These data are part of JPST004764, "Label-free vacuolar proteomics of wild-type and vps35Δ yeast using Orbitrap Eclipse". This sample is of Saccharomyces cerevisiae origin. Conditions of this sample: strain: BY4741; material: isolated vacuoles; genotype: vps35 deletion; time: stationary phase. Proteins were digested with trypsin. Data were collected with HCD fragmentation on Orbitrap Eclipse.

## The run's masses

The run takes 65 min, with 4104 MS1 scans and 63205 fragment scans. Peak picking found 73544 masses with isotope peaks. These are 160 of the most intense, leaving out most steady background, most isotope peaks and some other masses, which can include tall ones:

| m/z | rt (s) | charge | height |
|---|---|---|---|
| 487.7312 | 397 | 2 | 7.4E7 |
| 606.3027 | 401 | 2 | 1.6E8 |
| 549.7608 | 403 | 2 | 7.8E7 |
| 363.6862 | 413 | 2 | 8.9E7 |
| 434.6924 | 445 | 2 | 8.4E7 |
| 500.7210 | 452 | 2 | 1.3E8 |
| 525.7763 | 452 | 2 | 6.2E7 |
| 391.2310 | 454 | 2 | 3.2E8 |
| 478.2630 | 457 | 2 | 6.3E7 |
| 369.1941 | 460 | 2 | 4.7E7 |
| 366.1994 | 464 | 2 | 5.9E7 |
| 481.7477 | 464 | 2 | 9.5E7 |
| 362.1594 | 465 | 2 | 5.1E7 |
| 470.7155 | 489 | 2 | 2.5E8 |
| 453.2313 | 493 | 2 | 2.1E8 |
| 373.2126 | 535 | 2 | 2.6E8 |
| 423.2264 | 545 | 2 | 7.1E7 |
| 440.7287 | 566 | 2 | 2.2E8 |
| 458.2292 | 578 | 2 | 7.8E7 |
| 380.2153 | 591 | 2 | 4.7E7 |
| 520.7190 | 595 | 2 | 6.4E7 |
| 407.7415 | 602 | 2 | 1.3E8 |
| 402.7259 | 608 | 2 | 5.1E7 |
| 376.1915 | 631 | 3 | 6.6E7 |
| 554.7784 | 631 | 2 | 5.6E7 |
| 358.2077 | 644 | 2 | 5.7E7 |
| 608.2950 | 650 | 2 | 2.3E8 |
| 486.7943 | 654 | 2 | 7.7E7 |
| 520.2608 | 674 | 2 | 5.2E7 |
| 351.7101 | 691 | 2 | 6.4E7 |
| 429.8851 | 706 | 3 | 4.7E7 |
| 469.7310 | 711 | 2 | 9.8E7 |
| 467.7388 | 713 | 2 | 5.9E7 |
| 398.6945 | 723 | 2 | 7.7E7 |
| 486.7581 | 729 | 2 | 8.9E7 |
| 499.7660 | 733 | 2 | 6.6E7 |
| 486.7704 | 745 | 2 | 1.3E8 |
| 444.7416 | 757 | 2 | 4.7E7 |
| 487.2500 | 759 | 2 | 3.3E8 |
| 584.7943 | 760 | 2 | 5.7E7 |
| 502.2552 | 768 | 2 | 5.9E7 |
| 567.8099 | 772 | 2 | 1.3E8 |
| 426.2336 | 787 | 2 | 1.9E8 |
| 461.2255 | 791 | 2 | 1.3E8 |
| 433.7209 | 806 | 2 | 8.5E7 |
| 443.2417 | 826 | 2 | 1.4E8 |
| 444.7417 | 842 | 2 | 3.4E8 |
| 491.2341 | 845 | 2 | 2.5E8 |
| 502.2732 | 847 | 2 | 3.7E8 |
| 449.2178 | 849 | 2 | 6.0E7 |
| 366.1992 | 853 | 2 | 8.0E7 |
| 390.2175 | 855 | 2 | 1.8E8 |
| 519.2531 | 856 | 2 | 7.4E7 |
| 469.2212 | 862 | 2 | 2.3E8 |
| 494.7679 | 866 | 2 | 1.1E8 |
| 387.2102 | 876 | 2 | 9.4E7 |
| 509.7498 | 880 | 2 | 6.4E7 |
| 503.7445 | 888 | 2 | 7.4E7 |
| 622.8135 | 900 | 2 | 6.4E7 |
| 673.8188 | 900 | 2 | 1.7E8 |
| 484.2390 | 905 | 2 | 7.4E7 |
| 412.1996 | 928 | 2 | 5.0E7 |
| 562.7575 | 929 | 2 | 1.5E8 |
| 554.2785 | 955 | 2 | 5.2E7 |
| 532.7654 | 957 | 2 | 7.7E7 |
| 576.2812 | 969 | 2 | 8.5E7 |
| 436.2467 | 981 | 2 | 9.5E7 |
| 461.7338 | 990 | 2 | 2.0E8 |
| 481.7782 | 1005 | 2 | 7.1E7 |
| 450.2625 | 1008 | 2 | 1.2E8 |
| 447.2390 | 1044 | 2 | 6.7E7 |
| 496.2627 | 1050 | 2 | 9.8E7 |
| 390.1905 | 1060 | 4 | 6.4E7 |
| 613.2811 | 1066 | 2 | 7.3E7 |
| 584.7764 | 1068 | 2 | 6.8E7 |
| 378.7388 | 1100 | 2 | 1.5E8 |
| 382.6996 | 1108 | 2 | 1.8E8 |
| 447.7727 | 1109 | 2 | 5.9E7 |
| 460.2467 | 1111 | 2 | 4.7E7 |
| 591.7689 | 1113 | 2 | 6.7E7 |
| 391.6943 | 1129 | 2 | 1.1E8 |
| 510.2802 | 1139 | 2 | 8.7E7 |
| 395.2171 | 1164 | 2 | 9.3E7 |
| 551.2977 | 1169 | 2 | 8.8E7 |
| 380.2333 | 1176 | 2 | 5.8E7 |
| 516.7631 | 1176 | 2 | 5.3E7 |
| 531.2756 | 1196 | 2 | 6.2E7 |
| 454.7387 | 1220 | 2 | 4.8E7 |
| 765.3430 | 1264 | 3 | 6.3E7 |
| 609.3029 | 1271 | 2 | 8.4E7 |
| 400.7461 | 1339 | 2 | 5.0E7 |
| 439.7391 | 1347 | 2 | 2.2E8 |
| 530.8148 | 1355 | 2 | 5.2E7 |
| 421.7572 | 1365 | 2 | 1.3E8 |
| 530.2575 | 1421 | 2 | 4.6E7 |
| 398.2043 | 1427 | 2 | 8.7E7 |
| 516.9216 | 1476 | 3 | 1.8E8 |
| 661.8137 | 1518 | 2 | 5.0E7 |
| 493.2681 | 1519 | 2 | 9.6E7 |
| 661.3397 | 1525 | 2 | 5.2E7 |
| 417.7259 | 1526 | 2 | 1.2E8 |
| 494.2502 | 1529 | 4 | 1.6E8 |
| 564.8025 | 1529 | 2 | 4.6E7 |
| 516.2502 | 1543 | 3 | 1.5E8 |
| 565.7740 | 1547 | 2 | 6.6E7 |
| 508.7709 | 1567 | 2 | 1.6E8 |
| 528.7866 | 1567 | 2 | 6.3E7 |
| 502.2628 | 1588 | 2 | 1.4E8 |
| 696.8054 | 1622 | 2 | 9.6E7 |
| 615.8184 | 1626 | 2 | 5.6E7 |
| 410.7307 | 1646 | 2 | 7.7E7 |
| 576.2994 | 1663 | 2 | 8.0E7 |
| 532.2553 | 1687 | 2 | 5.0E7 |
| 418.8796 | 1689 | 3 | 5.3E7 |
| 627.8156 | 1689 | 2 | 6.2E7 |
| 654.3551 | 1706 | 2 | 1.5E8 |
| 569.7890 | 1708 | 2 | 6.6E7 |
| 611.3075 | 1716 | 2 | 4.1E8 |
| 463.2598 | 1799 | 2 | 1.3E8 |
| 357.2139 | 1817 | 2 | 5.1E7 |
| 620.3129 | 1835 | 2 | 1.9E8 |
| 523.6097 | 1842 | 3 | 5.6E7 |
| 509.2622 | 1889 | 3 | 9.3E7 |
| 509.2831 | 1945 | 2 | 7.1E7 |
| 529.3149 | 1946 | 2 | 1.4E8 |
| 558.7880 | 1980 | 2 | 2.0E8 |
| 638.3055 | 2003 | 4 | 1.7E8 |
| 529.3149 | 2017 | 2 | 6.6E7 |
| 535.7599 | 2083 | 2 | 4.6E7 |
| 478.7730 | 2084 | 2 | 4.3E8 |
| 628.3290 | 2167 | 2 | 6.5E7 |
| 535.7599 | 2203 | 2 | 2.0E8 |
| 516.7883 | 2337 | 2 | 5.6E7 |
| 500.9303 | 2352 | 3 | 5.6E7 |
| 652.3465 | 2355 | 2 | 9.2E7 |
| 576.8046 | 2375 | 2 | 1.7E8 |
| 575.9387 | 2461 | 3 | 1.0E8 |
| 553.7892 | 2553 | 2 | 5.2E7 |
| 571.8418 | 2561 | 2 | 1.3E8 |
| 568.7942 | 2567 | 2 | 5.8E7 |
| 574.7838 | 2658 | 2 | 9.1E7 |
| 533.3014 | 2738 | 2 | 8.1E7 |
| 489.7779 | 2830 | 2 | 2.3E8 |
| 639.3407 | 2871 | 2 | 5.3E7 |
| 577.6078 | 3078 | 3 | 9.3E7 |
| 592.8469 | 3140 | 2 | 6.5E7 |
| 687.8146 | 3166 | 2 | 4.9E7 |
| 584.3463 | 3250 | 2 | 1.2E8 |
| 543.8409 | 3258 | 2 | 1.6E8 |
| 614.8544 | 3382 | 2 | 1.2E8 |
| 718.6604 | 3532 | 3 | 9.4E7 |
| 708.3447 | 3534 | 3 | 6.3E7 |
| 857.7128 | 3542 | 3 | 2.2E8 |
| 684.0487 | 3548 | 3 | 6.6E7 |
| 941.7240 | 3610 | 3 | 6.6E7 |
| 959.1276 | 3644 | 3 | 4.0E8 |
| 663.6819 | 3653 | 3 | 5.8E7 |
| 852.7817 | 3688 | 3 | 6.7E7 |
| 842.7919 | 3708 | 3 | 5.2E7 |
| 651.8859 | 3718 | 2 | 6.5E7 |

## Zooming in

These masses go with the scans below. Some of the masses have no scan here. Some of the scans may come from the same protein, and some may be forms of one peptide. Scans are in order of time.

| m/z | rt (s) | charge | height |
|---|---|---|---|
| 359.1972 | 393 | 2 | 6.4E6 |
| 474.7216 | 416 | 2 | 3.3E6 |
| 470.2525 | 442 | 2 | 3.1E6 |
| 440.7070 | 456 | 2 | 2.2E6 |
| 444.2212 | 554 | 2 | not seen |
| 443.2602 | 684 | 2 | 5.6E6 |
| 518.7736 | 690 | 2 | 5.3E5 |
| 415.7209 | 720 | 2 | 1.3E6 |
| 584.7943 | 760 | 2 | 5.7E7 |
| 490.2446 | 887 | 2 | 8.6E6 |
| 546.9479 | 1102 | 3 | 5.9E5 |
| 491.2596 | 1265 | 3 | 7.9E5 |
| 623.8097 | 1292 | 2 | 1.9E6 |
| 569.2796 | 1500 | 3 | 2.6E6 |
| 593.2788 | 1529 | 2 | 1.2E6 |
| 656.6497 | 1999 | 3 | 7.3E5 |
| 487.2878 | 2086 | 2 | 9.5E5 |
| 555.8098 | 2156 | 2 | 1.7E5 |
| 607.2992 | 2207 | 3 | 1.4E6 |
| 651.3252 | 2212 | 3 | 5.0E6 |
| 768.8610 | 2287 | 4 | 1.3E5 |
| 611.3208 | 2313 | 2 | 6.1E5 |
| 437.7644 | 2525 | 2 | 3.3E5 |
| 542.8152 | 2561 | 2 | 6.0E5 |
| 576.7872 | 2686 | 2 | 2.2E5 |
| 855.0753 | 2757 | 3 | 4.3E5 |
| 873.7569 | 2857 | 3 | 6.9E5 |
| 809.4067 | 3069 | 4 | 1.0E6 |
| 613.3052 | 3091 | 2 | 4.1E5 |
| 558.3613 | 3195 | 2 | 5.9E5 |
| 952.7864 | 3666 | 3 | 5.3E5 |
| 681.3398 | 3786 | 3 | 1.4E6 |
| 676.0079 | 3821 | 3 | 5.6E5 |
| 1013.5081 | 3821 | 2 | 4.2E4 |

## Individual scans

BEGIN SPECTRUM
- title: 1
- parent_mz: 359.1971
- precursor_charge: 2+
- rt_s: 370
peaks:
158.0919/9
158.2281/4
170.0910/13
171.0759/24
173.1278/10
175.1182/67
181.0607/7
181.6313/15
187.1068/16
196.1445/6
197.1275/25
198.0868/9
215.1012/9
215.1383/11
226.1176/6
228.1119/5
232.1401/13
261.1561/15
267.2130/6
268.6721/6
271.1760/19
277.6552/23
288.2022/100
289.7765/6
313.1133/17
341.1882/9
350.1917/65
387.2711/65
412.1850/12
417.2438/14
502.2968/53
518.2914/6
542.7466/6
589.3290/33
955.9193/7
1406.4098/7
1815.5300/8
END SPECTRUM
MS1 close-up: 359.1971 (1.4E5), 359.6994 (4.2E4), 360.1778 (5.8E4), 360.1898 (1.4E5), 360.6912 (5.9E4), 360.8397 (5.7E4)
Peptide matches: no reliable match

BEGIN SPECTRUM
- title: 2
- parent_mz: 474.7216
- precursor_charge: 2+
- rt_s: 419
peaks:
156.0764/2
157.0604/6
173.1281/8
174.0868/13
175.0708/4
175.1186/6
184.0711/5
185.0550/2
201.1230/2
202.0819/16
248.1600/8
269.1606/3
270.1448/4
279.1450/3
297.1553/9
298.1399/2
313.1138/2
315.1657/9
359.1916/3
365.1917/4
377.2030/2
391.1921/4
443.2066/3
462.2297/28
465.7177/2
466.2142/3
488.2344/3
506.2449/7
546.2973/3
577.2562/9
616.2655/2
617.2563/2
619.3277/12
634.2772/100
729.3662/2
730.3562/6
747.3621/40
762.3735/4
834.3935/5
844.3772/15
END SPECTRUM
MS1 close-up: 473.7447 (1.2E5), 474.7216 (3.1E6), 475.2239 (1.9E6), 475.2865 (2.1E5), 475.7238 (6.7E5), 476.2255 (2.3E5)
Peptide matches: not identified

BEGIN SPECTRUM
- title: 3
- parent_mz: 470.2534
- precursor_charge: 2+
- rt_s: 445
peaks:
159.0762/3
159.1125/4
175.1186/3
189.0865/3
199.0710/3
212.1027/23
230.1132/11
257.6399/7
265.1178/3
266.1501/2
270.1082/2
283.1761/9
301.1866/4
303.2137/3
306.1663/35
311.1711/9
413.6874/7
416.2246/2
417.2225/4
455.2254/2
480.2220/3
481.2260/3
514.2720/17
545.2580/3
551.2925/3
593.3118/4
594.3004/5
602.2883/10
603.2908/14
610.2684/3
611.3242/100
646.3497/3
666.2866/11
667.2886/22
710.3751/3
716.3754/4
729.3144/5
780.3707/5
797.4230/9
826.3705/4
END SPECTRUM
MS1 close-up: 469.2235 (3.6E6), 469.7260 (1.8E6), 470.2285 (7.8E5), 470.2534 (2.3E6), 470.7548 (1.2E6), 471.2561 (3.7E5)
Peptide matches:
  AASVPPGGQR (prob. 0.99)
Annotation: 175.1186 -> y_1 +R | 417.2225 -> y_4 +GGQ | 514.2720 -> y_5 +P | 257.6399 -> y_5^2 | 611.3242 -> y_6 +P | 306.1663 -> y_6^2 | 797.4230 -> y_8 +SV | 230.1132 -> b_3 +AAS | 594.3004 -> y_6-17 | 212.1027 -> b_3-18 | 311.1711 -> b_4-18 | 159.0762 -> int(AS)

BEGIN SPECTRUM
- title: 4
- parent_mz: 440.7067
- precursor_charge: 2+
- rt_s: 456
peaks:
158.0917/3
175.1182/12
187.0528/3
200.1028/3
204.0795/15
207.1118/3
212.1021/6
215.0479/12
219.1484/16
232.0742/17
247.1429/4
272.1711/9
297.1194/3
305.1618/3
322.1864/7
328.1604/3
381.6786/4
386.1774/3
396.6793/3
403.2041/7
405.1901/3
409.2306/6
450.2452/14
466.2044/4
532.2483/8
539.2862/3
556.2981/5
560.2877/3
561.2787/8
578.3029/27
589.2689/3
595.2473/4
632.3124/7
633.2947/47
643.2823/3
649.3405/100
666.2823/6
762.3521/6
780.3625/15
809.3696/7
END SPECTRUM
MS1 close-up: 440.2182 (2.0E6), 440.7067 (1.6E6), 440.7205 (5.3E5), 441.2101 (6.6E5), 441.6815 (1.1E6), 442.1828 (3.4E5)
Peptide matches:
  AC(cam)AQQFR (prob. 0.99)
Annotation: 175.1182 -> y_1 +R | 322.1864 -> y_2 +F | 450.2452 -> y_3 +Q | 578.3029 -> y_4 +Q | 649.3405 -> y_5 +A | 809.3696 -> y_6 +C(cam) | 405.1901 -> y_6^2 | 232.0742 -> b_2 +AC(cam) | 158.0917 -> y_1-17 | 305.1618 -> y_2-17 | 561.2787 -> y_4-17 | 632.3124 -> y_5-17 | 396.6793 -> y_6-17^2 | 204.0795 -> a_2 | 200.1028 -> int(AQ) | 328.1604 -> int(AQQ)
Probably co-isolated: VFTENNR (2+), giving 247.1429 -> b_2 | 403.2041 -> y_3 | 532.2483 -> y_4 | 633.2947 -> y_5 | 780.3625 -> y_6

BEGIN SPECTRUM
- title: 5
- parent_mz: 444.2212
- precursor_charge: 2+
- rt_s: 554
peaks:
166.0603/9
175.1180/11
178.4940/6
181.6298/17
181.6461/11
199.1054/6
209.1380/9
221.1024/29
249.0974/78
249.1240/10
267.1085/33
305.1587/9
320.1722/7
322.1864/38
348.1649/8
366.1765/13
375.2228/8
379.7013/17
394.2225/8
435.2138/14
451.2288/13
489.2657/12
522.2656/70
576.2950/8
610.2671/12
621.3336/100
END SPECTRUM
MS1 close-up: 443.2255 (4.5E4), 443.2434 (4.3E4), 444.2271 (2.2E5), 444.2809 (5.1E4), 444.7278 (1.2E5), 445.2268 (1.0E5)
Peptide matches:
  EHVAEFR (prob. 0.99)
Annotation: 175.1180 -> y_1 +R | 322.1864 -> y_2 +F | 451.2288 -> y_3 +E | 522.2656 -> y_4 +A | 621.3336 -> y_5 +V | 379.7013 -> y_6^2 +H | 267.1085 -> b_2 +EH | 366.1765 -> b_3 +V | 305.1587 -> y_2-17 | 249.0974 -> b_2-18 | 348.1649 -> b_3-18 | 435.2138 -> parent-18^2

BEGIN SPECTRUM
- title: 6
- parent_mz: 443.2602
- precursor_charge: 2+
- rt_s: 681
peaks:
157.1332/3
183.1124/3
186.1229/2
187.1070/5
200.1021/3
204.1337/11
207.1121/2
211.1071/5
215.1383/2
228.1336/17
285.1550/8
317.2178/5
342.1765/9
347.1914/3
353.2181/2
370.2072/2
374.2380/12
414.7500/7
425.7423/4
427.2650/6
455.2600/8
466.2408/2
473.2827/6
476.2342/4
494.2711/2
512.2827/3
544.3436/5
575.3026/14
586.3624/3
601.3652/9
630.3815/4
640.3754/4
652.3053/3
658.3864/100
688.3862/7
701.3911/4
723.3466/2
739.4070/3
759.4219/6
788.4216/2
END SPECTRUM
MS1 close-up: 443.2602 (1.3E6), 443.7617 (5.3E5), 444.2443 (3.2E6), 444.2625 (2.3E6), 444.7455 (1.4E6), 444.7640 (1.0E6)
Peptide matches:
  LNGNIIGGK (prob. 0.98)
Annotation: 204.1337 -> y_2 +GK | 374.2380 -> y_4 +IG | 601.3652 -> y_6 +NI | 658.3864 -> y_7 +G | 228.1336 -> b_2 +LN | 285.1550 -> b_3 +G | 512.2827 -> b_5 +NI | 739.4070 -> b_8 +IGG | 186.1229 -> y_2-18 | 187.1070 -> y_2-17 | 211.1071 -> b_2-17 | 494.2711 -> b_5-18

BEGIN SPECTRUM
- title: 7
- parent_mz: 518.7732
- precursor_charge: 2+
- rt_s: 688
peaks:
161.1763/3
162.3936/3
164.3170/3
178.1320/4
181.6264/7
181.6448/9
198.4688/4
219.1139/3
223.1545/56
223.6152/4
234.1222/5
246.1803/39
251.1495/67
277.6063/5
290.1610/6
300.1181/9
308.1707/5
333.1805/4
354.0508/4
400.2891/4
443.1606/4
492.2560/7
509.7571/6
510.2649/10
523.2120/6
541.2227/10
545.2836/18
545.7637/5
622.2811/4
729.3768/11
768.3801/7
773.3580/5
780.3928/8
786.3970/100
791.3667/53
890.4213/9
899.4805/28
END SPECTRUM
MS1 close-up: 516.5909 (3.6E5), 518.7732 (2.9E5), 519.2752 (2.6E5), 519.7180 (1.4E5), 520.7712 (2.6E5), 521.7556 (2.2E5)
Peptide matches:
  HLGPSPSDVK (prob. 0.99)
Annotation: 246.1803 -> y_2 +VK | 729.3768 -> y_7 | 786.3970 -> y_8 +G | 899.4805 -> y_9 +L | 251.1495 -> b_2 +HL | 308.1707 -> b_3 +G | 492.2560 -> b_5 +PS | 791.3667 -> b_8 +PSD | 768.3801 -> y_8-18 | 290.1610 -> b_3-18 | 773.3580 -> b_8-18 | 223.1545 -> a_2 | 510.2649 -> parent-17^2 | 300.1181 -> int(PSD)

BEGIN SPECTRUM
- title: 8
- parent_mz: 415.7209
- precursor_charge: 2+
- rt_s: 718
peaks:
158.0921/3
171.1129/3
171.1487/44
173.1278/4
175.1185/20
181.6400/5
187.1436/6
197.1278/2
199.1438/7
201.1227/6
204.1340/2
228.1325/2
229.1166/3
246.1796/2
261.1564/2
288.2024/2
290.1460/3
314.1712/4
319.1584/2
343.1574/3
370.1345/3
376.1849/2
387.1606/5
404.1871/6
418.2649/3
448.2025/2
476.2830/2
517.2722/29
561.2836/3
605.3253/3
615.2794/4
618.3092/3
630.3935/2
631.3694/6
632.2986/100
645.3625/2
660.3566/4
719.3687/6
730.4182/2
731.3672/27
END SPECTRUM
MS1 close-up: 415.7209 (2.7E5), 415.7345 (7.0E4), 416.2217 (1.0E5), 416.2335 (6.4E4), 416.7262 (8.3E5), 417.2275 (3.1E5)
Peptide matches:
  VVDINDR (prob. 0.99)
Annotation: 175.1185 -> y_1 +R | 290.1460 -> y_2 +D | 404.1871 -> y_3 +N | 517.2722 -> y_4 +I | 632.2986 -> y_5 +D | 731.3672 -> y_6 +V | 199.1438 -> b_2 +VV | 314.1712 -> b_3 +D | 158.0921 -> y_1-17 | 387.1606 -> y_3-17 | 171.1487 -> a_2 | 201.1227 -> int(DI-28) | 228.1325 -> int(IN) | 229.1166 -> int(DI)
Probably co-isolated: AVVIEDGK (2+), giving 171.1129 -> b_2 | 204.1340 -> y_2 | 319.1584 -> y_3 | 448.2025 -> y_4 | 561.2836 -> y_5 | 660.3566 -> y_6

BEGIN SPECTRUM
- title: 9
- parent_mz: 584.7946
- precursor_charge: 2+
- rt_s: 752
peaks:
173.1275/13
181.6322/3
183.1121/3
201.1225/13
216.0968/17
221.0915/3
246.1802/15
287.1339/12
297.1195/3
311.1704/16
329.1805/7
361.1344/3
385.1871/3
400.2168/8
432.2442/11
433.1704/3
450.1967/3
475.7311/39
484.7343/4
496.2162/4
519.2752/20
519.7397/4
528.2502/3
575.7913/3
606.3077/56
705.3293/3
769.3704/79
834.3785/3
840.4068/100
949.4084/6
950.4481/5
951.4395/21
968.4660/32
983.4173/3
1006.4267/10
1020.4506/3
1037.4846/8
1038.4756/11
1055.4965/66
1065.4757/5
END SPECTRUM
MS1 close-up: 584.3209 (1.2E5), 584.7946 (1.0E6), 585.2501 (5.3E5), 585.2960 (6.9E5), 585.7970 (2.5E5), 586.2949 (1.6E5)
Peptide matches:
  ISQAYSSGEVK (prob. 0.99)
Annotation: 246.1802 -> y_2 +VK | 432.2442 -> y_4 +GE | 519.2752 -> y_5 +S | 606.3077 -> y_6 +S | 769.3704 -> y_7 +Y | 385.1871 -> y_7^2 | 840.4068 -> y_8 +A | 968.4660 -> y_9 +Q | 484.7343 -> y_9^2 | 1055.4965 -> y_10 +S | 528.2502 -> y_10^2 | 201.1225 -> b_2 +IS | 329.1805 -> b_3 +Q | 400.2168 -> b_4 +A | 950.4481 -> y_9-18 | 951.4395 -> y_9-17 | 475.7311 -> y_9-18^2 | 1037.4846 -> y_10-18 | 1038.4756 -> y_10-17 | 519.7397 -> y_10-17^2 | 183.1121 -> b_2-18 | 311.1704 -> b_3-18 | 173.1275 -> a_2 | 575.7913 -> parent-18^2 | 216.0968 -> int(SQ) | 287.1339 -> int(SQA) | 361.1344 -> int(SSGE) | 450.1967 -> int(SQAY)

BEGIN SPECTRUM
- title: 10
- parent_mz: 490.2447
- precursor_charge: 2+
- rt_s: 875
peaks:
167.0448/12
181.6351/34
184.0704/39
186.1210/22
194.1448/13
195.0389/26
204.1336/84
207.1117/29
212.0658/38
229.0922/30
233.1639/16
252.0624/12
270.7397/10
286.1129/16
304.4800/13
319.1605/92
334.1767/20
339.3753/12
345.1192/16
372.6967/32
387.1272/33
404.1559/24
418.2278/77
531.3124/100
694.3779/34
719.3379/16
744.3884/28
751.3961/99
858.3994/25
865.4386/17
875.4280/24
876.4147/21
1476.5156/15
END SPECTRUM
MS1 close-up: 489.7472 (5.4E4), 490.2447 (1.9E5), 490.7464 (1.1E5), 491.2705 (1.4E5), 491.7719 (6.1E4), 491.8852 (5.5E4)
Peptide matches:
  NNGYLVDGK (prob. 0.99)
Annotation: 204.1336 -> y_2 +GK | 319.1605 -> y_3 +D | 418.2278 -> y_4 +V | 531.3124 -> y_5 +L | 694.3779 -> y_6 +Y | 751.3961 -> y_7 +G | 865.4386 -> y_8 +N | 229.0922 -> b_2 +NN | 286.1129 -> b_3 +G | 186.1210 -> y_2-18 | 212.0658 -> b_2-17 | 334.1767 -> int(GYL)

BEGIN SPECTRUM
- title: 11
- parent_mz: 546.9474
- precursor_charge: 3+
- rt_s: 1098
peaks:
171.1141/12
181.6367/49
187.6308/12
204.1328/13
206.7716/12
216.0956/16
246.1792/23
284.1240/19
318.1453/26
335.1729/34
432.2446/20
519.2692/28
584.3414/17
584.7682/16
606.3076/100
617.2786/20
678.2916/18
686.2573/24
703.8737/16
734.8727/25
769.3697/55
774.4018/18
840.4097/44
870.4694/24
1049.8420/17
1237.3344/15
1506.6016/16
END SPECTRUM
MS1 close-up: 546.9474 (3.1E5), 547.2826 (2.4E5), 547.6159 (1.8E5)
Compared with scan 9, this peptide measures about 470.25 Da heavier. The peaks in common include scan 9's y_2, y_4, y_5, y_6, y_7 and y_8. Shifted by that mass: scan 9's b_4 to 870.4694 (b_8 here).
Peptide matches:
  VADK(cam)ISQAYSSGEVK (prob. 0.70)
  something else (prob. 0.30)
Annotation: 246.1792 -> y_2 +VK | 432.2446 -> y_4 +GE | 519.2692 -> y_5 +S | 606.3076 -> y_6 +S | 769.3697 -> y_7 +Y | 840.4097 -> y_8 +A | 734.8727 -> y_13^2 | 171.1141 -> b_2 +VA | 584.3414 -> b_5 +DK(cam)I | 870.4694 -> b_8 +SQA | 216.0956 -> int(SQ)

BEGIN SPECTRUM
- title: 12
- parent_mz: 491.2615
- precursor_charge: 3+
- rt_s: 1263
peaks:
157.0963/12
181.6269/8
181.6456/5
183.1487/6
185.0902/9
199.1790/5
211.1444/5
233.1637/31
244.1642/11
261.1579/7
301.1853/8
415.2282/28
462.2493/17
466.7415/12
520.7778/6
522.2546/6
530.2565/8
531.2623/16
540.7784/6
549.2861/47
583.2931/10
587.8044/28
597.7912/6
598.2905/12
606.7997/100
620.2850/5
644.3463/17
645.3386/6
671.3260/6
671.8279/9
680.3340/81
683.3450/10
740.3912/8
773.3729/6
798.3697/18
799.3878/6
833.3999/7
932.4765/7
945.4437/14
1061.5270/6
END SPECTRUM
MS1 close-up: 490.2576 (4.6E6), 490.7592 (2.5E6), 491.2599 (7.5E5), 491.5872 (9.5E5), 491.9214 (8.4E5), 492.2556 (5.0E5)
Peptide matches:
  SPLLEVQDRETGK (prob. 0.90)
Annotation: 833.3999 -> y_7 | 932.4765 -> y_8 +V | 466.7415 -> y_8^2 | 1061.5270 -> y_9 +E | 531.2623 -> y_9^2 | 587.8044 -> y_10^2 +L | 644.3463 -> y_11^2 +L | 462.2493 -> y_12^3 +P | 185.0902 -> b_2 +SP | 522.2546 -> y_9-18^2 | 157.0963 -> a_2

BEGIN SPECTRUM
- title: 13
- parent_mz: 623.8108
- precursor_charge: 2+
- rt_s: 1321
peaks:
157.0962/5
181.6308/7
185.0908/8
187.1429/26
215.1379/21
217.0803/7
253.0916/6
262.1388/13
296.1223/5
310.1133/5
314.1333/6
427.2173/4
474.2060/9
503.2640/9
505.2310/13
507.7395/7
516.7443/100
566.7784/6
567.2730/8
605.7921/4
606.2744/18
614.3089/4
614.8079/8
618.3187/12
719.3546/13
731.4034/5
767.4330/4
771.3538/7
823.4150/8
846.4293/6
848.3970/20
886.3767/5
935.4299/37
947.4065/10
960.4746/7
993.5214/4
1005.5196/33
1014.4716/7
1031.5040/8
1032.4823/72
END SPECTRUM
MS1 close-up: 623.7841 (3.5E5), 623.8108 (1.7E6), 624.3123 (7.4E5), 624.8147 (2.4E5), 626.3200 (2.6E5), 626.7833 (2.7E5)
Peptide matches:
  ITPSELTQDDK (prob. 0.99)
Annotation: 262.1388 -> y_2 +DK | 606.2744 -> y_5 +TQD | 719.3546 -> y_6 +L | 848.3970 -> y_7 +E | 935.4299 -> y_8 +S | 1032.4823 -> y_9 +P | 516.7443 -> y_9^2 | 567.2730 -> y_10^2 +T | 215.1379 -> b_2 +IT | 1014.4716 -> y_9-18 | 507.7395 -> y_9-18^2 | 187.1429 -> a_2 | 614.8079 -> parent-18^2 | 157.0962 -> int(PS-28) | 185.0908 -> int(PS) | 217.0803 -> int(SE) | 296.1223 -> int(PSE-18) | 314.1333 -> int(PSE) | 427.2173 -> int(PSEL)

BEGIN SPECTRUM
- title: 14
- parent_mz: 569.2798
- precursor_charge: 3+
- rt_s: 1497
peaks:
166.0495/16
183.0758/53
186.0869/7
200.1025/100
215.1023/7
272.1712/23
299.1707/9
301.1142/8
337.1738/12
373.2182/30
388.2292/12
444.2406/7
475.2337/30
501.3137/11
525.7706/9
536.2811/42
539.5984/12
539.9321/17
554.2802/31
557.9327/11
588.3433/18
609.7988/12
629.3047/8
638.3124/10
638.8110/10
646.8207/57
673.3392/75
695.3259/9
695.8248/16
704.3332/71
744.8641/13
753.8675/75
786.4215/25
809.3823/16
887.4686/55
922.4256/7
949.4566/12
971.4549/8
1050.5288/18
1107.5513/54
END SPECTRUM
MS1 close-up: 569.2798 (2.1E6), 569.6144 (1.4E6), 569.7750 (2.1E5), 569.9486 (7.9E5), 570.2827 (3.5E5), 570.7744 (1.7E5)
Peptide matches:
  AQVDGQGYTIHYTPR (prob. 0.50)
  AQVDGQGYTLHYTPR (prob. 0.50)
Annotation under the best match: 272.1712 -> y_2 +PR | 373.2182 -> y_3 +T | 536.2811 -> y_4 +Y | 673.3392 -> y_5 +H | 337.1738 -> y_5^2 | 786.4215 -> y_6 +I | 887.4686 -> y_7 +T | 444.2406 -> y_7^2 | 1050.5288 -> y_8 +Y | 525.7706 -> y_8^2 | 1107.5513 -> y_9 +G | 554.2802 -> y_9^2 | 646.8207 -> y_11^2 +GQ | 704.3332 -> y_12^2 +D | 753.8675 -> y_13^2 +V | 200.1025 -> b_2 +AQ | 299.1707 -> b_3 +V | 609.7988 -> y_10-17^2 | 638.3124 -> y_11-17^2 | 695.3259 -> y_12-18^2 | 695.8248 -> y_12-17^2 | 744.8641 -> y_13-18^2 | 809.3823 -> y_14-17^2 | 183.0758 -> b_2-17 | 186.0869 -> int(GQ) | 215.1023 -> int(VD) | 301.1142 -> int(DGQ) | 638.8110 -> y_11-17^2 isotope

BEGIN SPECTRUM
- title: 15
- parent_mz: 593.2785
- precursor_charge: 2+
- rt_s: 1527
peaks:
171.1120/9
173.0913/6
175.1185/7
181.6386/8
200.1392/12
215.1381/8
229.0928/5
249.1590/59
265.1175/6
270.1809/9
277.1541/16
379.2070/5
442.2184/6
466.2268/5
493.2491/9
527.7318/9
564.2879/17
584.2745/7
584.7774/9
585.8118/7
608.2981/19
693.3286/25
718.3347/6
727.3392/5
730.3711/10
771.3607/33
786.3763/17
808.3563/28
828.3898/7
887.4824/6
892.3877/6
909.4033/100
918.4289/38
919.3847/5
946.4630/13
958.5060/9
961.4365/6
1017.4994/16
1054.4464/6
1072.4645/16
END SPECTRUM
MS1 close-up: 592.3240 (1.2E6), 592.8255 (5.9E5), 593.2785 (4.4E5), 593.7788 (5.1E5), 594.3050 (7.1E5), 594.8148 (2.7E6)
Peptide matches:
  LYTDEANGFR (prob. 0.99)
Annotation: 175.1185 -> y_1 +R | 379.2070 -> y_3 +GF | 493.2491 -> y_4 +N | 564.2879 -> y_5 +A | 693.3286 -> y_6 +E | 808.3563 -> y_7 +D | 909.4033 -> y_8 +T | 1072.4645 -> y_9 +Y | 277.1541 -> b_2 +LY | 1054.4464 -> y_9-18 | 527.7318 -> y_9-18^2 | 249.1590 -> a_2 | 584.2745 -> parent-18^2 | 265.1175 -> int(YT) | 584.7774 -> parent-18^2 isotope

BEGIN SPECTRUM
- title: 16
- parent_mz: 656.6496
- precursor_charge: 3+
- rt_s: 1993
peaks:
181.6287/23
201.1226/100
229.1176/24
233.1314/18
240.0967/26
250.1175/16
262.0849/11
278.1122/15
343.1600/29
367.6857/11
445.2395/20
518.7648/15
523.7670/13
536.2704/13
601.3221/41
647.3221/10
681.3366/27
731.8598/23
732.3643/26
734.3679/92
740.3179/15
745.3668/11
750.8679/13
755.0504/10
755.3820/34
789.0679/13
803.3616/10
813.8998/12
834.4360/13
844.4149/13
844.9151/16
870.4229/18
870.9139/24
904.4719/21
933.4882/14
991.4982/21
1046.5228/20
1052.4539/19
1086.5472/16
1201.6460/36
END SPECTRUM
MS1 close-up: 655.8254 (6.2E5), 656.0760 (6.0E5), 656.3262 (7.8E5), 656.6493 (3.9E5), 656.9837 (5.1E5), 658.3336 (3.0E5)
Peptide matches:
  DINYTC(cam)PLSGIPTHHSR (prob. 0.99)
Annotation: 536.2704 -> y_4 | 734.3679 -> y_6 +PT | 367.6857 -> y_6^2 | 904.4719 -> y_8 +GI | 991.4982 -> y_9 +S | 1201.6460 -> y_11 +PL | 601.3221 -> y_11^2 | 681.3366 -> y_12^2 +C(cam) | 731.8598 -> y_13^2 +T | 870.4229 -> y_15^2 +NY | 229.1176 -> b_2 +DI | 343.1600 -> b_3 +N | 201.1226 -> a_2 | 250.1175 -> int(NY-28) | 262.0849 -> int(TC(cam)) | 278.1122 -> int(NY) | 732.3643 -> y_13^2 isotope

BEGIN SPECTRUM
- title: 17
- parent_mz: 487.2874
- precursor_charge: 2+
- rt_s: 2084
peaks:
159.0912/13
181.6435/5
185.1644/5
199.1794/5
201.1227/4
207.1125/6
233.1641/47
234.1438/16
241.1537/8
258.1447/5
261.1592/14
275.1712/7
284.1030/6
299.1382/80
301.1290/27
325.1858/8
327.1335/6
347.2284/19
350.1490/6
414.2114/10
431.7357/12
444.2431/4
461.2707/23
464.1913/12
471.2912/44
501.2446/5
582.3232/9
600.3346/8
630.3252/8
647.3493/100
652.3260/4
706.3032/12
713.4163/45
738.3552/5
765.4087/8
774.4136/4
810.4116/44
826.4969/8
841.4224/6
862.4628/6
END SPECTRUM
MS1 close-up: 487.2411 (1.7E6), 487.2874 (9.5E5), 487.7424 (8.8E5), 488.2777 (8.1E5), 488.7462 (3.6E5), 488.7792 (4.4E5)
Peptide matches:
  FLLEPVQK (prob. 0.99)
Annotation: 275.1712 -> y_2 +QK | 471.2912 -> y_4 +PV | 713.4163 -> y_6 +LE | 826.4969 -> y_7 +L | 261.1592 -> b_2 +FL | 600.3346 -> b_5 +LEP | 258.1447 -> y_2-17 | 582.3232 -> b_5-18 | 233.1641 -> a_2 | 325.1858 -> int(PVQ)
Probably co-isolated: YYWNLSK (2+), giving 234.1438 -> y_2 | 327.1335 -> b_2 | 347.2284 -> y_3 | 461.2707 -> y_4 | 647.3493 -> y_5 | 810.4116 -> y_6

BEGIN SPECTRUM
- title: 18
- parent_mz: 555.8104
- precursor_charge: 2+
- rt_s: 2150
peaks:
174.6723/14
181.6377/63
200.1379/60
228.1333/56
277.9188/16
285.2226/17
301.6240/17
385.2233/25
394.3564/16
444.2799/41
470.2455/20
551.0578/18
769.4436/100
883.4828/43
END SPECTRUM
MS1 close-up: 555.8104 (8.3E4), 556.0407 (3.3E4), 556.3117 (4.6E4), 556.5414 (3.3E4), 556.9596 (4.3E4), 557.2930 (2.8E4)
Peptide matches:
  NLNPDLPSLK (prob. 0.90)
Annotation: 444.2799 -> y_4 | 769.4436 -> y_7 +PDL | 385.2233 -> y_7^2 | 883.4828 -> y_8 +N | 228.1333 -> b_2 +NL | 200.1379 -> a_2

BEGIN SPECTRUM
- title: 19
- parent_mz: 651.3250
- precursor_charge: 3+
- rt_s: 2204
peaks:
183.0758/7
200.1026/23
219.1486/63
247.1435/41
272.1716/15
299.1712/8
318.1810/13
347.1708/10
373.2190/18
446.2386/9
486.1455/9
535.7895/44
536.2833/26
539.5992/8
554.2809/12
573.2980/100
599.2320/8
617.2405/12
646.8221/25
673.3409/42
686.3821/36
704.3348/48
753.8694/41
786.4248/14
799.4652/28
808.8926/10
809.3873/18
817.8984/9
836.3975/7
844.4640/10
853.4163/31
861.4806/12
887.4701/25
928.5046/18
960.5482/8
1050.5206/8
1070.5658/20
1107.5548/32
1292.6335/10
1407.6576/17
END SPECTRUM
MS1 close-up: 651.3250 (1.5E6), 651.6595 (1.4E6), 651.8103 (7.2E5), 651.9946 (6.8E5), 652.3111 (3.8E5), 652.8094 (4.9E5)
Peptide matches:
  VFAQVDGQGYTIHYTPR (prob. 0.50)
  VFAQVDGQGYTLHYTPR (prob. 0.50)
Annotation under the best match: 272.1716 -> y_2 +PR | 373.2190 -> y_3 +T | 536.2833 -> y_4 +Y | 673.3409 -> y_5 +H | 786.4248 -> y_6 +I | 887.4701 -> y_7 +T | 1107.5548 -> y_9 +GY | 554.2809 -> y_9^2 | 1292.6335 -> y_11 +GQ | 646.8221 -> y_11^2 | 1407.6576 -> y_12 +D | 704.3348 -> y_12^2 | 753.8694 -> y_13^2 +V | 817.8984 -> y_14^2 +Q | 853.4163 -> y_15^2 +A | 247.1435 -> b_2 +VF | 318.1810 -> b_3 +A | 446.2386 -> b_4 +Q | 808.8926 -> y_14-18^2 | 809.3873 -> y_14-17^2 | 219.1486 -> a_2 | 200.1026 -> int(AQ) | 299.1712 -> int(AQV) | 347.1708 -> int(FAQ)

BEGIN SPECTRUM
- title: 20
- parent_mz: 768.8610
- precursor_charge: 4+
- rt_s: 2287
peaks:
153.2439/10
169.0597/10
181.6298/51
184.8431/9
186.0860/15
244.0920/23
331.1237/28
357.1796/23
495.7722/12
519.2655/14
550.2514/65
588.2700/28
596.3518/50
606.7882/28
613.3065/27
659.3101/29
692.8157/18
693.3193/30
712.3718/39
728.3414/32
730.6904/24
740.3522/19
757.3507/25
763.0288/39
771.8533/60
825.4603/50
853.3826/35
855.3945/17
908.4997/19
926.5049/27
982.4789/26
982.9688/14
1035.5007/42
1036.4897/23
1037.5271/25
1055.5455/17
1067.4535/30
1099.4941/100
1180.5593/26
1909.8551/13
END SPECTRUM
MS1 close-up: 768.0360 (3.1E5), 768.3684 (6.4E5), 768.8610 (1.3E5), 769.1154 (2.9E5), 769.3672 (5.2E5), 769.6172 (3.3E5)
Peptide matches: not identified

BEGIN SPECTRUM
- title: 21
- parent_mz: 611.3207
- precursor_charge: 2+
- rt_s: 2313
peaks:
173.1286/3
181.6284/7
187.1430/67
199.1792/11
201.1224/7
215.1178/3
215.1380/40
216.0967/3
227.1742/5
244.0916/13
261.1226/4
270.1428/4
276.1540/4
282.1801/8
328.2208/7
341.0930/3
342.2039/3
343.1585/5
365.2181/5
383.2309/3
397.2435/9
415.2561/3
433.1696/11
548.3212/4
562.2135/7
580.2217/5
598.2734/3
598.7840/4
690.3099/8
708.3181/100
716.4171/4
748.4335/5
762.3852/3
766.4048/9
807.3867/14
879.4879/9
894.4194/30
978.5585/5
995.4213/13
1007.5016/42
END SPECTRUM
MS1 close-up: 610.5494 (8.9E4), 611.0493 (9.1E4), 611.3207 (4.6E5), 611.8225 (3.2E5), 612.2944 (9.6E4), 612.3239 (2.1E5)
Peptide matches:
  TLLSVPGYDEK (prob. 0.99)
Annotation: 276.1540 -> y_2 +EK | 708.3181 -> y_6 | 807.3867 -> y_7 +V | 894.4194 -> y_8 +S | 1007.5016 -> y_9 +L | 215.1380 -> b_2 +TL | 328.2208 -> b_3 +L | 415.2561 -> b_4 +S | 690.3099 -> y_6-18 | 397.2435 -> b_4-18 | 187.1430 -> a_2 | 173.1286 -> int(LS-28) | 199.1792 -> int(LL-28) | 201.1224 -> int(LS) | 227.1742 -> int(LL) | 433.1696 -> int(PGYD) | 562.2135 -> int(PGYDE)

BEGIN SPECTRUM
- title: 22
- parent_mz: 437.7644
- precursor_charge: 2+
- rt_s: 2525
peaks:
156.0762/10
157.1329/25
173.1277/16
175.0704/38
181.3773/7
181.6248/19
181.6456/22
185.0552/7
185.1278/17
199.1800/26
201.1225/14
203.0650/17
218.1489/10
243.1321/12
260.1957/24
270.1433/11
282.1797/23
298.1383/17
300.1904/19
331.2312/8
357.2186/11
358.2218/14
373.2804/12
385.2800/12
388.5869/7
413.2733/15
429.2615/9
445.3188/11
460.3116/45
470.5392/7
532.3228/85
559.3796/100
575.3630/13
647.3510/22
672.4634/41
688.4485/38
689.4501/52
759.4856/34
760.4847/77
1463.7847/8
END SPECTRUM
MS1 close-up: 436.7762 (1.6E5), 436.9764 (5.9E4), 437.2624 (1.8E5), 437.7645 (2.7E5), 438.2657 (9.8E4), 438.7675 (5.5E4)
Peptide matches:
  DSIVSLIK (prob. 0.99)
Annotation: 260.1957 -> y_2 +IK | 373.2804 -> y_3 +L | 460.3116 -> y_4 +S | 559.3796 -> y_5 +V | 672.4634 -> y_6 +I | 203.0650 -> b_2 +DS | 185.0552 -> b_2-18 | 298.1383 -> b_3-18 | 175.0704 -> a_2 | 282.1797 -> int(SIV-18) | 300.1904 -> int(SIV) | 413.2733 -> int(IVSL)

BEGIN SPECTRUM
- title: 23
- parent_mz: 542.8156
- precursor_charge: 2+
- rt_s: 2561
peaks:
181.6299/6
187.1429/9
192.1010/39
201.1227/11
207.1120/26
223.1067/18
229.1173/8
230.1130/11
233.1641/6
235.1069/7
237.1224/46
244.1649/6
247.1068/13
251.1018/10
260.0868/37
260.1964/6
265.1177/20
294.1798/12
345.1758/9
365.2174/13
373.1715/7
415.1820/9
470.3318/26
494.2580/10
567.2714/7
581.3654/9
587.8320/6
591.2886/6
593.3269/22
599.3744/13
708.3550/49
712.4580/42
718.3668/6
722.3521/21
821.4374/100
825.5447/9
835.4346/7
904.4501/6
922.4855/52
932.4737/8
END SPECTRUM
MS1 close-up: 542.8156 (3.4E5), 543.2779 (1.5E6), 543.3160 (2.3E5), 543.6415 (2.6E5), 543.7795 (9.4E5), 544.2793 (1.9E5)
Peptide matches:
  SGDIIEPLLK (prob. 0.99)
Annotation: 260.1964 -> y_2 +LK | 470.3318 -> y_4 +PL | 599.3744 -> y_5 +E | 712.4580 -> y_6 +I | 825.5447 -> y_7 +I | 260.0868 -> b_3 +SGD | 373.1715 -> b_4 +I | 581.3654 -> y_5-18 | 345.1758 -> a_4

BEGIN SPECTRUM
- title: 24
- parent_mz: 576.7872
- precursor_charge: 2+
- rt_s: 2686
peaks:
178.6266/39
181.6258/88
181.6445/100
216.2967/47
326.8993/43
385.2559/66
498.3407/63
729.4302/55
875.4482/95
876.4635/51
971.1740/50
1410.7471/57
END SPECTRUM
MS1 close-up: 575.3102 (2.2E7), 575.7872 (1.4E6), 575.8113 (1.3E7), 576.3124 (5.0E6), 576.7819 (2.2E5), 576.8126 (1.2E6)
Peptide matches:
  YNFDDIPIR (prob. 0.90)
Annotation: 385.2559 -> y_3 +PIR | 498.3407 -> y_4 +I | 875.4482 -> y_7 +FDD

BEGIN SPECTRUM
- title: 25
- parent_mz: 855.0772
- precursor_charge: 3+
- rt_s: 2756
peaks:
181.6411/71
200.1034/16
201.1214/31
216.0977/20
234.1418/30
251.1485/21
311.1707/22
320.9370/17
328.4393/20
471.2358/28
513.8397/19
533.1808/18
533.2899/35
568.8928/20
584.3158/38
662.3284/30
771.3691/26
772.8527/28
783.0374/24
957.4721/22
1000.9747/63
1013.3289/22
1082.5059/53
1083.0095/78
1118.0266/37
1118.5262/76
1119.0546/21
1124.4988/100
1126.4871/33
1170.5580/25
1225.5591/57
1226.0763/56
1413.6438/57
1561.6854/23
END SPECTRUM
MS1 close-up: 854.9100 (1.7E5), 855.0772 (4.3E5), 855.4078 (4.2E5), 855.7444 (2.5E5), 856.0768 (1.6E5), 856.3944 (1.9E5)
Relative to scan 9, the neutral mass is about 1394.64 Da heavier. Shared peaks include that scan's b_2. Shifted by that mass, divided by the ion's charge: scan 9's y_7^2 to 1082.5059 (y_19^2 here), y_10^2 to 1225.5591 (y_22^2 here).
Peptide matches:
  ISQAYSSGEVKN(deam)QFDFVEGEISK (prob. 0.75)
  ISQAYSSGEVKNQ(deam)FDFVEGEISK (prob. 0.20)
Annotation under the best match: 234.1418 -> y_2 +SK | 533.2899 -> y_5 +GEI | 662.3284 -> y_6 +E | 1170.5580 -> y_10 | 1413.6438 -> y_12 +N(deam)Q | 771.3691 -> y_13^2 +K | 957.4721 -> y_17^2 | 1000.9747 -> y_18^2 +S | 1082.5059 -> y_19^2 +Y | 1118.0266 -> y_20^2 +A | 1225.5591 -> y_22^2 +SQ | 201.1214 -> b_2 +IS | 311.1707 -> b_3-18 | 1083.0095 -> y_19^2 isotope | 1118.5262 -> y_20^2 isotope

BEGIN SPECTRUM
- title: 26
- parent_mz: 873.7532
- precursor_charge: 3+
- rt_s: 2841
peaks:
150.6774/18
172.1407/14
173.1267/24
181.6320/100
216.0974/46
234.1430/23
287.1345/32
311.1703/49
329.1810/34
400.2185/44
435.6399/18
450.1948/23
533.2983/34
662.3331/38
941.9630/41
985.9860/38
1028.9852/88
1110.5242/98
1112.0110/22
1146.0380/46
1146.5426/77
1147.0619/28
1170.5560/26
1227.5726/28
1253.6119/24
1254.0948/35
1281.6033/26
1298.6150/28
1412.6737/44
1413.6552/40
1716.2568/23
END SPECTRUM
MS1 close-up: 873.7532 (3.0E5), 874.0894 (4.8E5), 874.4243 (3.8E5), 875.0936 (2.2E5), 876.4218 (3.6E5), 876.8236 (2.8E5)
Relative to scan 9, the neutral mass is about 1450.66 Da heavier. Shared peaks include scan 9's b_3 and b_4. Moved by the same mass, divided by the ion's charge: that scan's y_7^2 to 1110.5242 (y_19^2 here).
Peptide matches:
  ISQAYSSGEVK(cam)NQFDFVEGEISK (prob. 0.70)
  ISQAYSSGE(cam)VKNQFDFVEGEISK (prob. 0.05)
  something else (prob. 0.25)
Annotation under the best match: 234.1430 -> y_2 +SK | 533.2983 -> y_5 +GEI | 662.3331 -> y_6 +E | 1170.5560 -> y_10 | 1298.6150 -> y_11 +Q | 1412.6737 -> y_12 +N | 941.9630 -> y_16^2 | 1028.9852 -> y_18^2 +SS | 1110.5242 -> y_19^2 +Y | 1146.0380 -> y_20^2 +A | 1253.6119 -> y_22^2 +SQ | 329.1810 -> b_3 +ISQ | 400.2185 -> b_4 +A | 1281.6033 -> y_11-17 | 311.1703 -> b_3-18 | 173.1267 -> a_2 | 216.0974 -> int(SQ) | 287.1345 -> int(SQA) | 450.1948 -> int(SQAY) | 1146.5426 -> y_20^2 isotope

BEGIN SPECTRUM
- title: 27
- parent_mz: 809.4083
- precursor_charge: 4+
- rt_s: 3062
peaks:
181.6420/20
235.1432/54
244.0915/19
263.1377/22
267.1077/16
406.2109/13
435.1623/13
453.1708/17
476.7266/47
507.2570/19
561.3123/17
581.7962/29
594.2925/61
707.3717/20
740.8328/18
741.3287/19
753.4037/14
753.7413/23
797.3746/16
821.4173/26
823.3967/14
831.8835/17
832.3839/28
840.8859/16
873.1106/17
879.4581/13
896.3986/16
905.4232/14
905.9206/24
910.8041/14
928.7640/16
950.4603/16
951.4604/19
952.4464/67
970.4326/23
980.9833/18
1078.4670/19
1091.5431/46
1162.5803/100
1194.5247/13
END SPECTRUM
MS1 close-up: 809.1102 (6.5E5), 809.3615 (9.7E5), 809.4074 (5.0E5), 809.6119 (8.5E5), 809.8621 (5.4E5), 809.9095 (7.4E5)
Peptide matches:
  YVDQLNEDPHTHGIIVQLPLPAHLDEDR (prob. 0.60)
  something else (prob. 0.40)
Annotation: 952.4464 -> y_8 | 476.7266 -> y_8^2 | 1162.5803 -> y_10 +PL | 581.7962 -> y_10^2 | 753.4037 -> y_20^3 | 263.1377 -> b_2 +YV | 235.1432 -> a_2 | 753.7413 -> y_20^3 isotope

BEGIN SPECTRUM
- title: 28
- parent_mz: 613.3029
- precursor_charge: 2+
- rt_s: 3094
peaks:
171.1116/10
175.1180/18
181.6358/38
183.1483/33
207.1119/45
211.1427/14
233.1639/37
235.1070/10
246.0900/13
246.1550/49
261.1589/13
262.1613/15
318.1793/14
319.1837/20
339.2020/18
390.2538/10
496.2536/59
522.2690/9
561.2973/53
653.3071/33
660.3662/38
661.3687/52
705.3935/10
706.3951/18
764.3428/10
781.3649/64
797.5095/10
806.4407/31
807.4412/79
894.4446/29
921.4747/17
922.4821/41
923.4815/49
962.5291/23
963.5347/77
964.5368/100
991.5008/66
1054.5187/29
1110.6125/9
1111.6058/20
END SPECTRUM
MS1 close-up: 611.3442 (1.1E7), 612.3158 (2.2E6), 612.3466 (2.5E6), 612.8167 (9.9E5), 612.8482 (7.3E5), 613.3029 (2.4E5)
Peptide matches:
  SFPLQMAFER (prob. 0.99)
Annotation: 175.1180 -> y_1 +R | 522.2690 -> y_4 +AFE | 653.3071 -> y_5 +M | 781.3649 -> y_6 +Q | 894.4446 -> y_7 +L | 991.5008 -> y_8 +P | 496.2536 -> y_8^2 | 235.1070 -> b_2 +SF | 764.3428 -> y_6-17 | 207.1119 -> a_2 | 339.2020 -> int(PLQ)

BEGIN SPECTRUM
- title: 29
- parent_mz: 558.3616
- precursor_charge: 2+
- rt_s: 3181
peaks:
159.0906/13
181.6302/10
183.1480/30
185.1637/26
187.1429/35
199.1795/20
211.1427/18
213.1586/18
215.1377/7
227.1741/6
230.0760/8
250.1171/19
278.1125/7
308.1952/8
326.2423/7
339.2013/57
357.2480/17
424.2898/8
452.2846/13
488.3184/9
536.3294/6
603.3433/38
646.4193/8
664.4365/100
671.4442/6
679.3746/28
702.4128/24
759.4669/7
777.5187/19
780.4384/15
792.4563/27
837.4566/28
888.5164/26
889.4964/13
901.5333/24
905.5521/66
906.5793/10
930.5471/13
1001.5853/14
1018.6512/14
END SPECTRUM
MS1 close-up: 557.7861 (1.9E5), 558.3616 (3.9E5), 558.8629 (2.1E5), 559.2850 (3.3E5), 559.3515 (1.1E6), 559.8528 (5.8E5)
Peptide matches:
  PLQIPPLPLK (prob. 0.99)
Annotation: 357.2480 -> y_3 +PLK | 664.4365 -> y_6 +PPL | 777.5187 -> y_7 +I | 1018.6512 -> y_9 +LQ | 211.1427 -> b_2 +PL | 339.2013 -> b_3 +Q | 452.2846 -> b_4 +I | 759.4669 -> b_7 +PPL | 183.1480 -> a_2 | 424.2898 -> a_4 | 308.1952 -> int(IPP)

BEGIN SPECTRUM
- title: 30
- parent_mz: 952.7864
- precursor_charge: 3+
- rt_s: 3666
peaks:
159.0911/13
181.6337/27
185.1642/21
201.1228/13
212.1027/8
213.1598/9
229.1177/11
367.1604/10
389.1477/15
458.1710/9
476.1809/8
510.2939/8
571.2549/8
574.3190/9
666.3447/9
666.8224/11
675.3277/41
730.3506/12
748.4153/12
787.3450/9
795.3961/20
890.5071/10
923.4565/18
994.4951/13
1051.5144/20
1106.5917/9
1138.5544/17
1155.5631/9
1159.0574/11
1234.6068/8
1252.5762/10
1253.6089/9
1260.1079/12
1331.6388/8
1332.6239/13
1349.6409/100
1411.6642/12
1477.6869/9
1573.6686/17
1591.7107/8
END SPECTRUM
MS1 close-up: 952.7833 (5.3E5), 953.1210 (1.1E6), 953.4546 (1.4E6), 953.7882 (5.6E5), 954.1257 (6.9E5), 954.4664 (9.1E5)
Peptide matches:
  DLC(cam)SITGFDGISLQPNSGAQGEYTGLR (prob. 0.90)
Annotation: 795.3961 -> y_7 | 923.4565 -> y_8 +Q | 994.4951 -> y_9 +A | 1051.5144 -> y_10 +G | 1138.5544 -> y_11 +S | 1252.5762 -> y_12 +N | 1349.6409 -> y_13 +P | 675.3277 -> y_13^2 | 1477.6869 -> y_14 +Q | 1234.6068 -> y_24^2 | 229.1177 -> b_2 +DL | 389.1477 -> b_3 +C(cam) | 476.1809 -> b_4 +S | 1331.6388 -> y_13-18 | 1332.6239 -> y_13-17 | 730.3506 -> y_14-18^2 | 458.1710 -> b_4-18 | 571.2549 -> b_5-18 | 201.1228 -> a_2 | 212.1027 -> int(PN)

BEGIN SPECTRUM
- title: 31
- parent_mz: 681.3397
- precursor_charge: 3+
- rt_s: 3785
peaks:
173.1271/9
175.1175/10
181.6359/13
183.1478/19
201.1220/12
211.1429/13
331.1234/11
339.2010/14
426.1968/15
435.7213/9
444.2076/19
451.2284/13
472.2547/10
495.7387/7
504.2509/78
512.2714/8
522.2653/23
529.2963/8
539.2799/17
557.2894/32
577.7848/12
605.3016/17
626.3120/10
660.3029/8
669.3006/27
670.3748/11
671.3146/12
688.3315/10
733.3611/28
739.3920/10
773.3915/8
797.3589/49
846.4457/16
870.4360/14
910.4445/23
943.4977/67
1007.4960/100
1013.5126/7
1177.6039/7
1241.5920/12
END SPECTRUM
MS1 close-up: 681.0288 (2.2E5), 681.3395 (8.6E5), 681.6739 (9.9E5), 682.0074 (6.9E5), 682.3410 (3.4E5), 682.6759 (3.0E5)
Peptide matches:
  LSGADILMSFPLQM(ox)AFER (prob. 0.99)
Annotation: 175.1175 -> y_1 +R | 451.2284 -> y_3 +FE | 522.2653 -> y_4 +A | 669.3006 -> y_5 +M(ox) | 797.3589 -> y_6 +Q | 910.4445 -> y_7 +L | 1007.4960 -> y_8 +P | 504.2509 -> y_8^2 | 577.7848 -> y_9^2 +F | 1241.5920 -> y_10 +S | 201.1220 -> b_2 +LS | 444.2076 -> b_5 +GAD | 557.2894 -> b_6 +I | 670.3748 -> b_7 +L | 605.3016 -> y_5-64 | 733.3611 -> y_6-64 | 846.4457 -> y_7-64 | 943.4977 -> y_8-64 | 472.2547 -> y_8-64^2 | 495.7387 -> y_8-17^2 | 1177.6039 -> y_10-64 | 426.1968 -> b_5-18 | 539.2799 -> b_6-18 | 870.4360 -> b_9-18 | 173.1271 -> a_2 | 529.2963 -> a_6 | 183.1478 -> int(PL-28) | 211.1429 -> int(PL) | 331.1234 -> int(SGAD) | 339.2010 -> int(PLQ)

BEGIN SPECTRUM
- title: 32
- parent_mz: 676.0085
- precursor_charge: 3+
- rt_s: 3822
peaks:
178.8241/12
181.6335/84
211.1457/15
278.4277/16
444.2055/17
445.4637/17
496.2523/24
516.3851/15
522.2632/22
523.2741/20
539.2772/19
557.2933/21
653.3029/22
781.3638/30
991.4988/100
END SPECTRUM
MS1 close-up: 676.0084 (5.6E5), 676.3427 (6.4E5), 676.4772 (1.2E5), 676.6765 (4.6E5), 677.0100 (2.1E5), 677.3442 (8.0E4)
Compared with scan 31, this peptide measures about 15.99 Da lighter. Recurring here: that scan's b_5, b_6 and y_4. Moved by the same mass, divided by the ion's charge: that scan's y_5 to 653.3029, y_6 to 781.3638, y_8 to 991.4988, y_8^2 to 496.2523.
Peptide matches:
  LSGADILMSFPLQMAFER (prob. 0.90)
Annotation: 522.2632 -> y_4 | 653.3029 -> y_5 +M | 781.3638 -> y_6 +Q | 991.4988 -> y_8 +PL | 496.2523 -> y_8^2 | 444.2055 -> b_5 | 557.2933 -> b_6 +I | 539.2772 -> b_6-18

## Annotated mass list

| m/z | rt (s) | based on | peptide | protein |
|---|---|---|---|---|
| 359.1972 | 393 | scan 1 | unknown | - |
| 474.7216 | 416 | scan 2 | unknown | - |
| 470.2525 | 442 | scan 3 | AASVPPGGQR | SBH2 |
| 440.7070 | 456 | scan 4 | AC(cam)AQQFR | ADE3 |
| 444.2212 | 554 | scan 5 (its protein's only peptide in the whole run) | EHVAEFR | MRPL9 (rests on one peptide) |
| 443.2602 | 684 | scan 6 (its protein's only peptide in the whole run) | LNGNIIGGK | ESF2 (rests on one peptide) |
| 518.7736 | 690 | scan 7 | HLGPSPSDVK | GCV2 |
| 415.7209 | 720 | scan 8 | VVDINDR | ADE3 (or a close relative) |
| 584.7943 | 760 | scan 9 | ISQAYSSGEVK | GTT1 |
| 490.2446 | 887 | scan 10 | NNGYLVDGK | GTT1 |
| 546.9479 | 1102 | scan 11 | VADK(cam)ISQAYSSGEVK (uncertain) | GTT1, if the peptide is right |
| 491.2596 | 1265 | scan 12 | SPLLEVQDRETGK | GTT1 |
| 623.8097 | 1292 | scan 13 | ITPSELTQDDK | KRE9 |
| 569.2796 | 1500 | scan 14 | AQVDGQGYTIHYTPR (I or L uncertain) | KRE9 |
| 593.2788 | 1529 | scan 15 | LYTDEANGFR | SBH2 |
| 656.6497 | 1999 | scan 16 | DINYTC(cam)PLSGIPTHHSR | MSS51 |
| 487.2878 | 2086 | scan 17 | FLLEPVQK | PDR1 |
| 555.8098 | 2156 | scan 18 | NLNPDLPSLK | PDR1 |
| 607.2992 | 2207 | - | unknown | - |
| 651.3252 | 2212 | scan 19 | VFAQVDGQGYTIHYTPR (I or L uncertain) | KRE9 |
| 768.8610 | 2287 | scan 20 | unknown | - |
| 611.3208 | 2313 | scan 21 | TLLSVPGYDEK | VAS1 |
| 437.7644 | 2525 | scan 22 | DSIVSLIK | VAS1 |
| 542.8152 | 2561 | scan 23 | SGDIIEPLLK | VAS1 |
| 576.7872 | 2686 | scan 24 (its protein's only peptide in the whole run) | YNFDDIPIR | AME1 (rests on one peptide) |
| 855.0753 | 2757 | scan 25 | ISQAYSSGEVKN(deam)QFDFVEGEISK (site uncertain) | GTT1 |
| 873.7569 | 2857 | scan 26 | ISQAYSSGEVK(cam)NQFDFVEGEISK (uncertain) | GTT1, if the peptide is right |
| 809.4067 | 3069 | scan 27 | YVDQLNEDPHTHGIIVQLPLPAHLDEDR (uncertain) | ADE3, if the peptide is right |
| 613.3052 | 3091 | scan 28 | SFPLQMAFER | GTT1 |
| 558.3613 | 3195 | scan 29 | PLQIPPLPLK | ADE3 |
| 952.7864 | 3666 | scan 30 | DLC(cam)SITGFDGISLQPNSGAQGEYTGLR | GCV2 |
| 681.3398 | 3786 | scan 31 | LSGADILMSFPLQM(ox)AFER | GTT1 |
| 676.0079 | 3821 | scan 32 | LSGADILMSFPLQMAFER | GTT1 |
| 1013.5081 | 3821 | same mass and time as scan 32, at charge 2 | LSGADILMSFPLQMAFER | GTT1 |

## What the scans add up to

- Scans 3 and 15: 2 peptides of Protein transport protein SBH2 (SBH2, P52871). These scans cover residues 2-11 and 49-58 of its 88 residues.
- Scans 4, 8 and 29: 3 peptides of C-1-tetrahydrofolate synthase, cytoplasmic (ADE3, P07245). These scans cover residues 10-16, 306-315 and 538-544 of its 946 residues. 1 of the peptides could also come from a close relative. Scan 27 may belong here too.
- Scans 7 and 30: 2 peptides of Glycine dehydrogenase (decarboxylating), mitochondrial (GCV2, P49095). These scans cover residues 71-80 and 620-646 of its 1034 residues.
- Scans 9, 10, 12, 25, 28, 31 and 32: 6 peptides of Glutathione S-transferase 1 (GTT1, P40582). These scans cover residues 56-68 and 147-196 of its 234 residues. Scans 11 and 26 may belong here too.
- Scans 13, 14 and 19: 3 peptides of Cell wall synthesis protein KRE9 (KRE9, P39005). These scans cover residues 84-94 and 116-132 of its 276 residues.
- Scans 17 and 18: 2 peptides of Transcription factor PDR1 (PDR1, P12383). These scans cover residues 866-873 and 909-918 of its 1068 residues.
- Scans 21, 22 and 23: 3 peptides of Valine--tRNA ligase, mitochondrial (VAS1, P07806). These scans cover residues 345-355, 512-521 and 990-997 of its 1104 residues.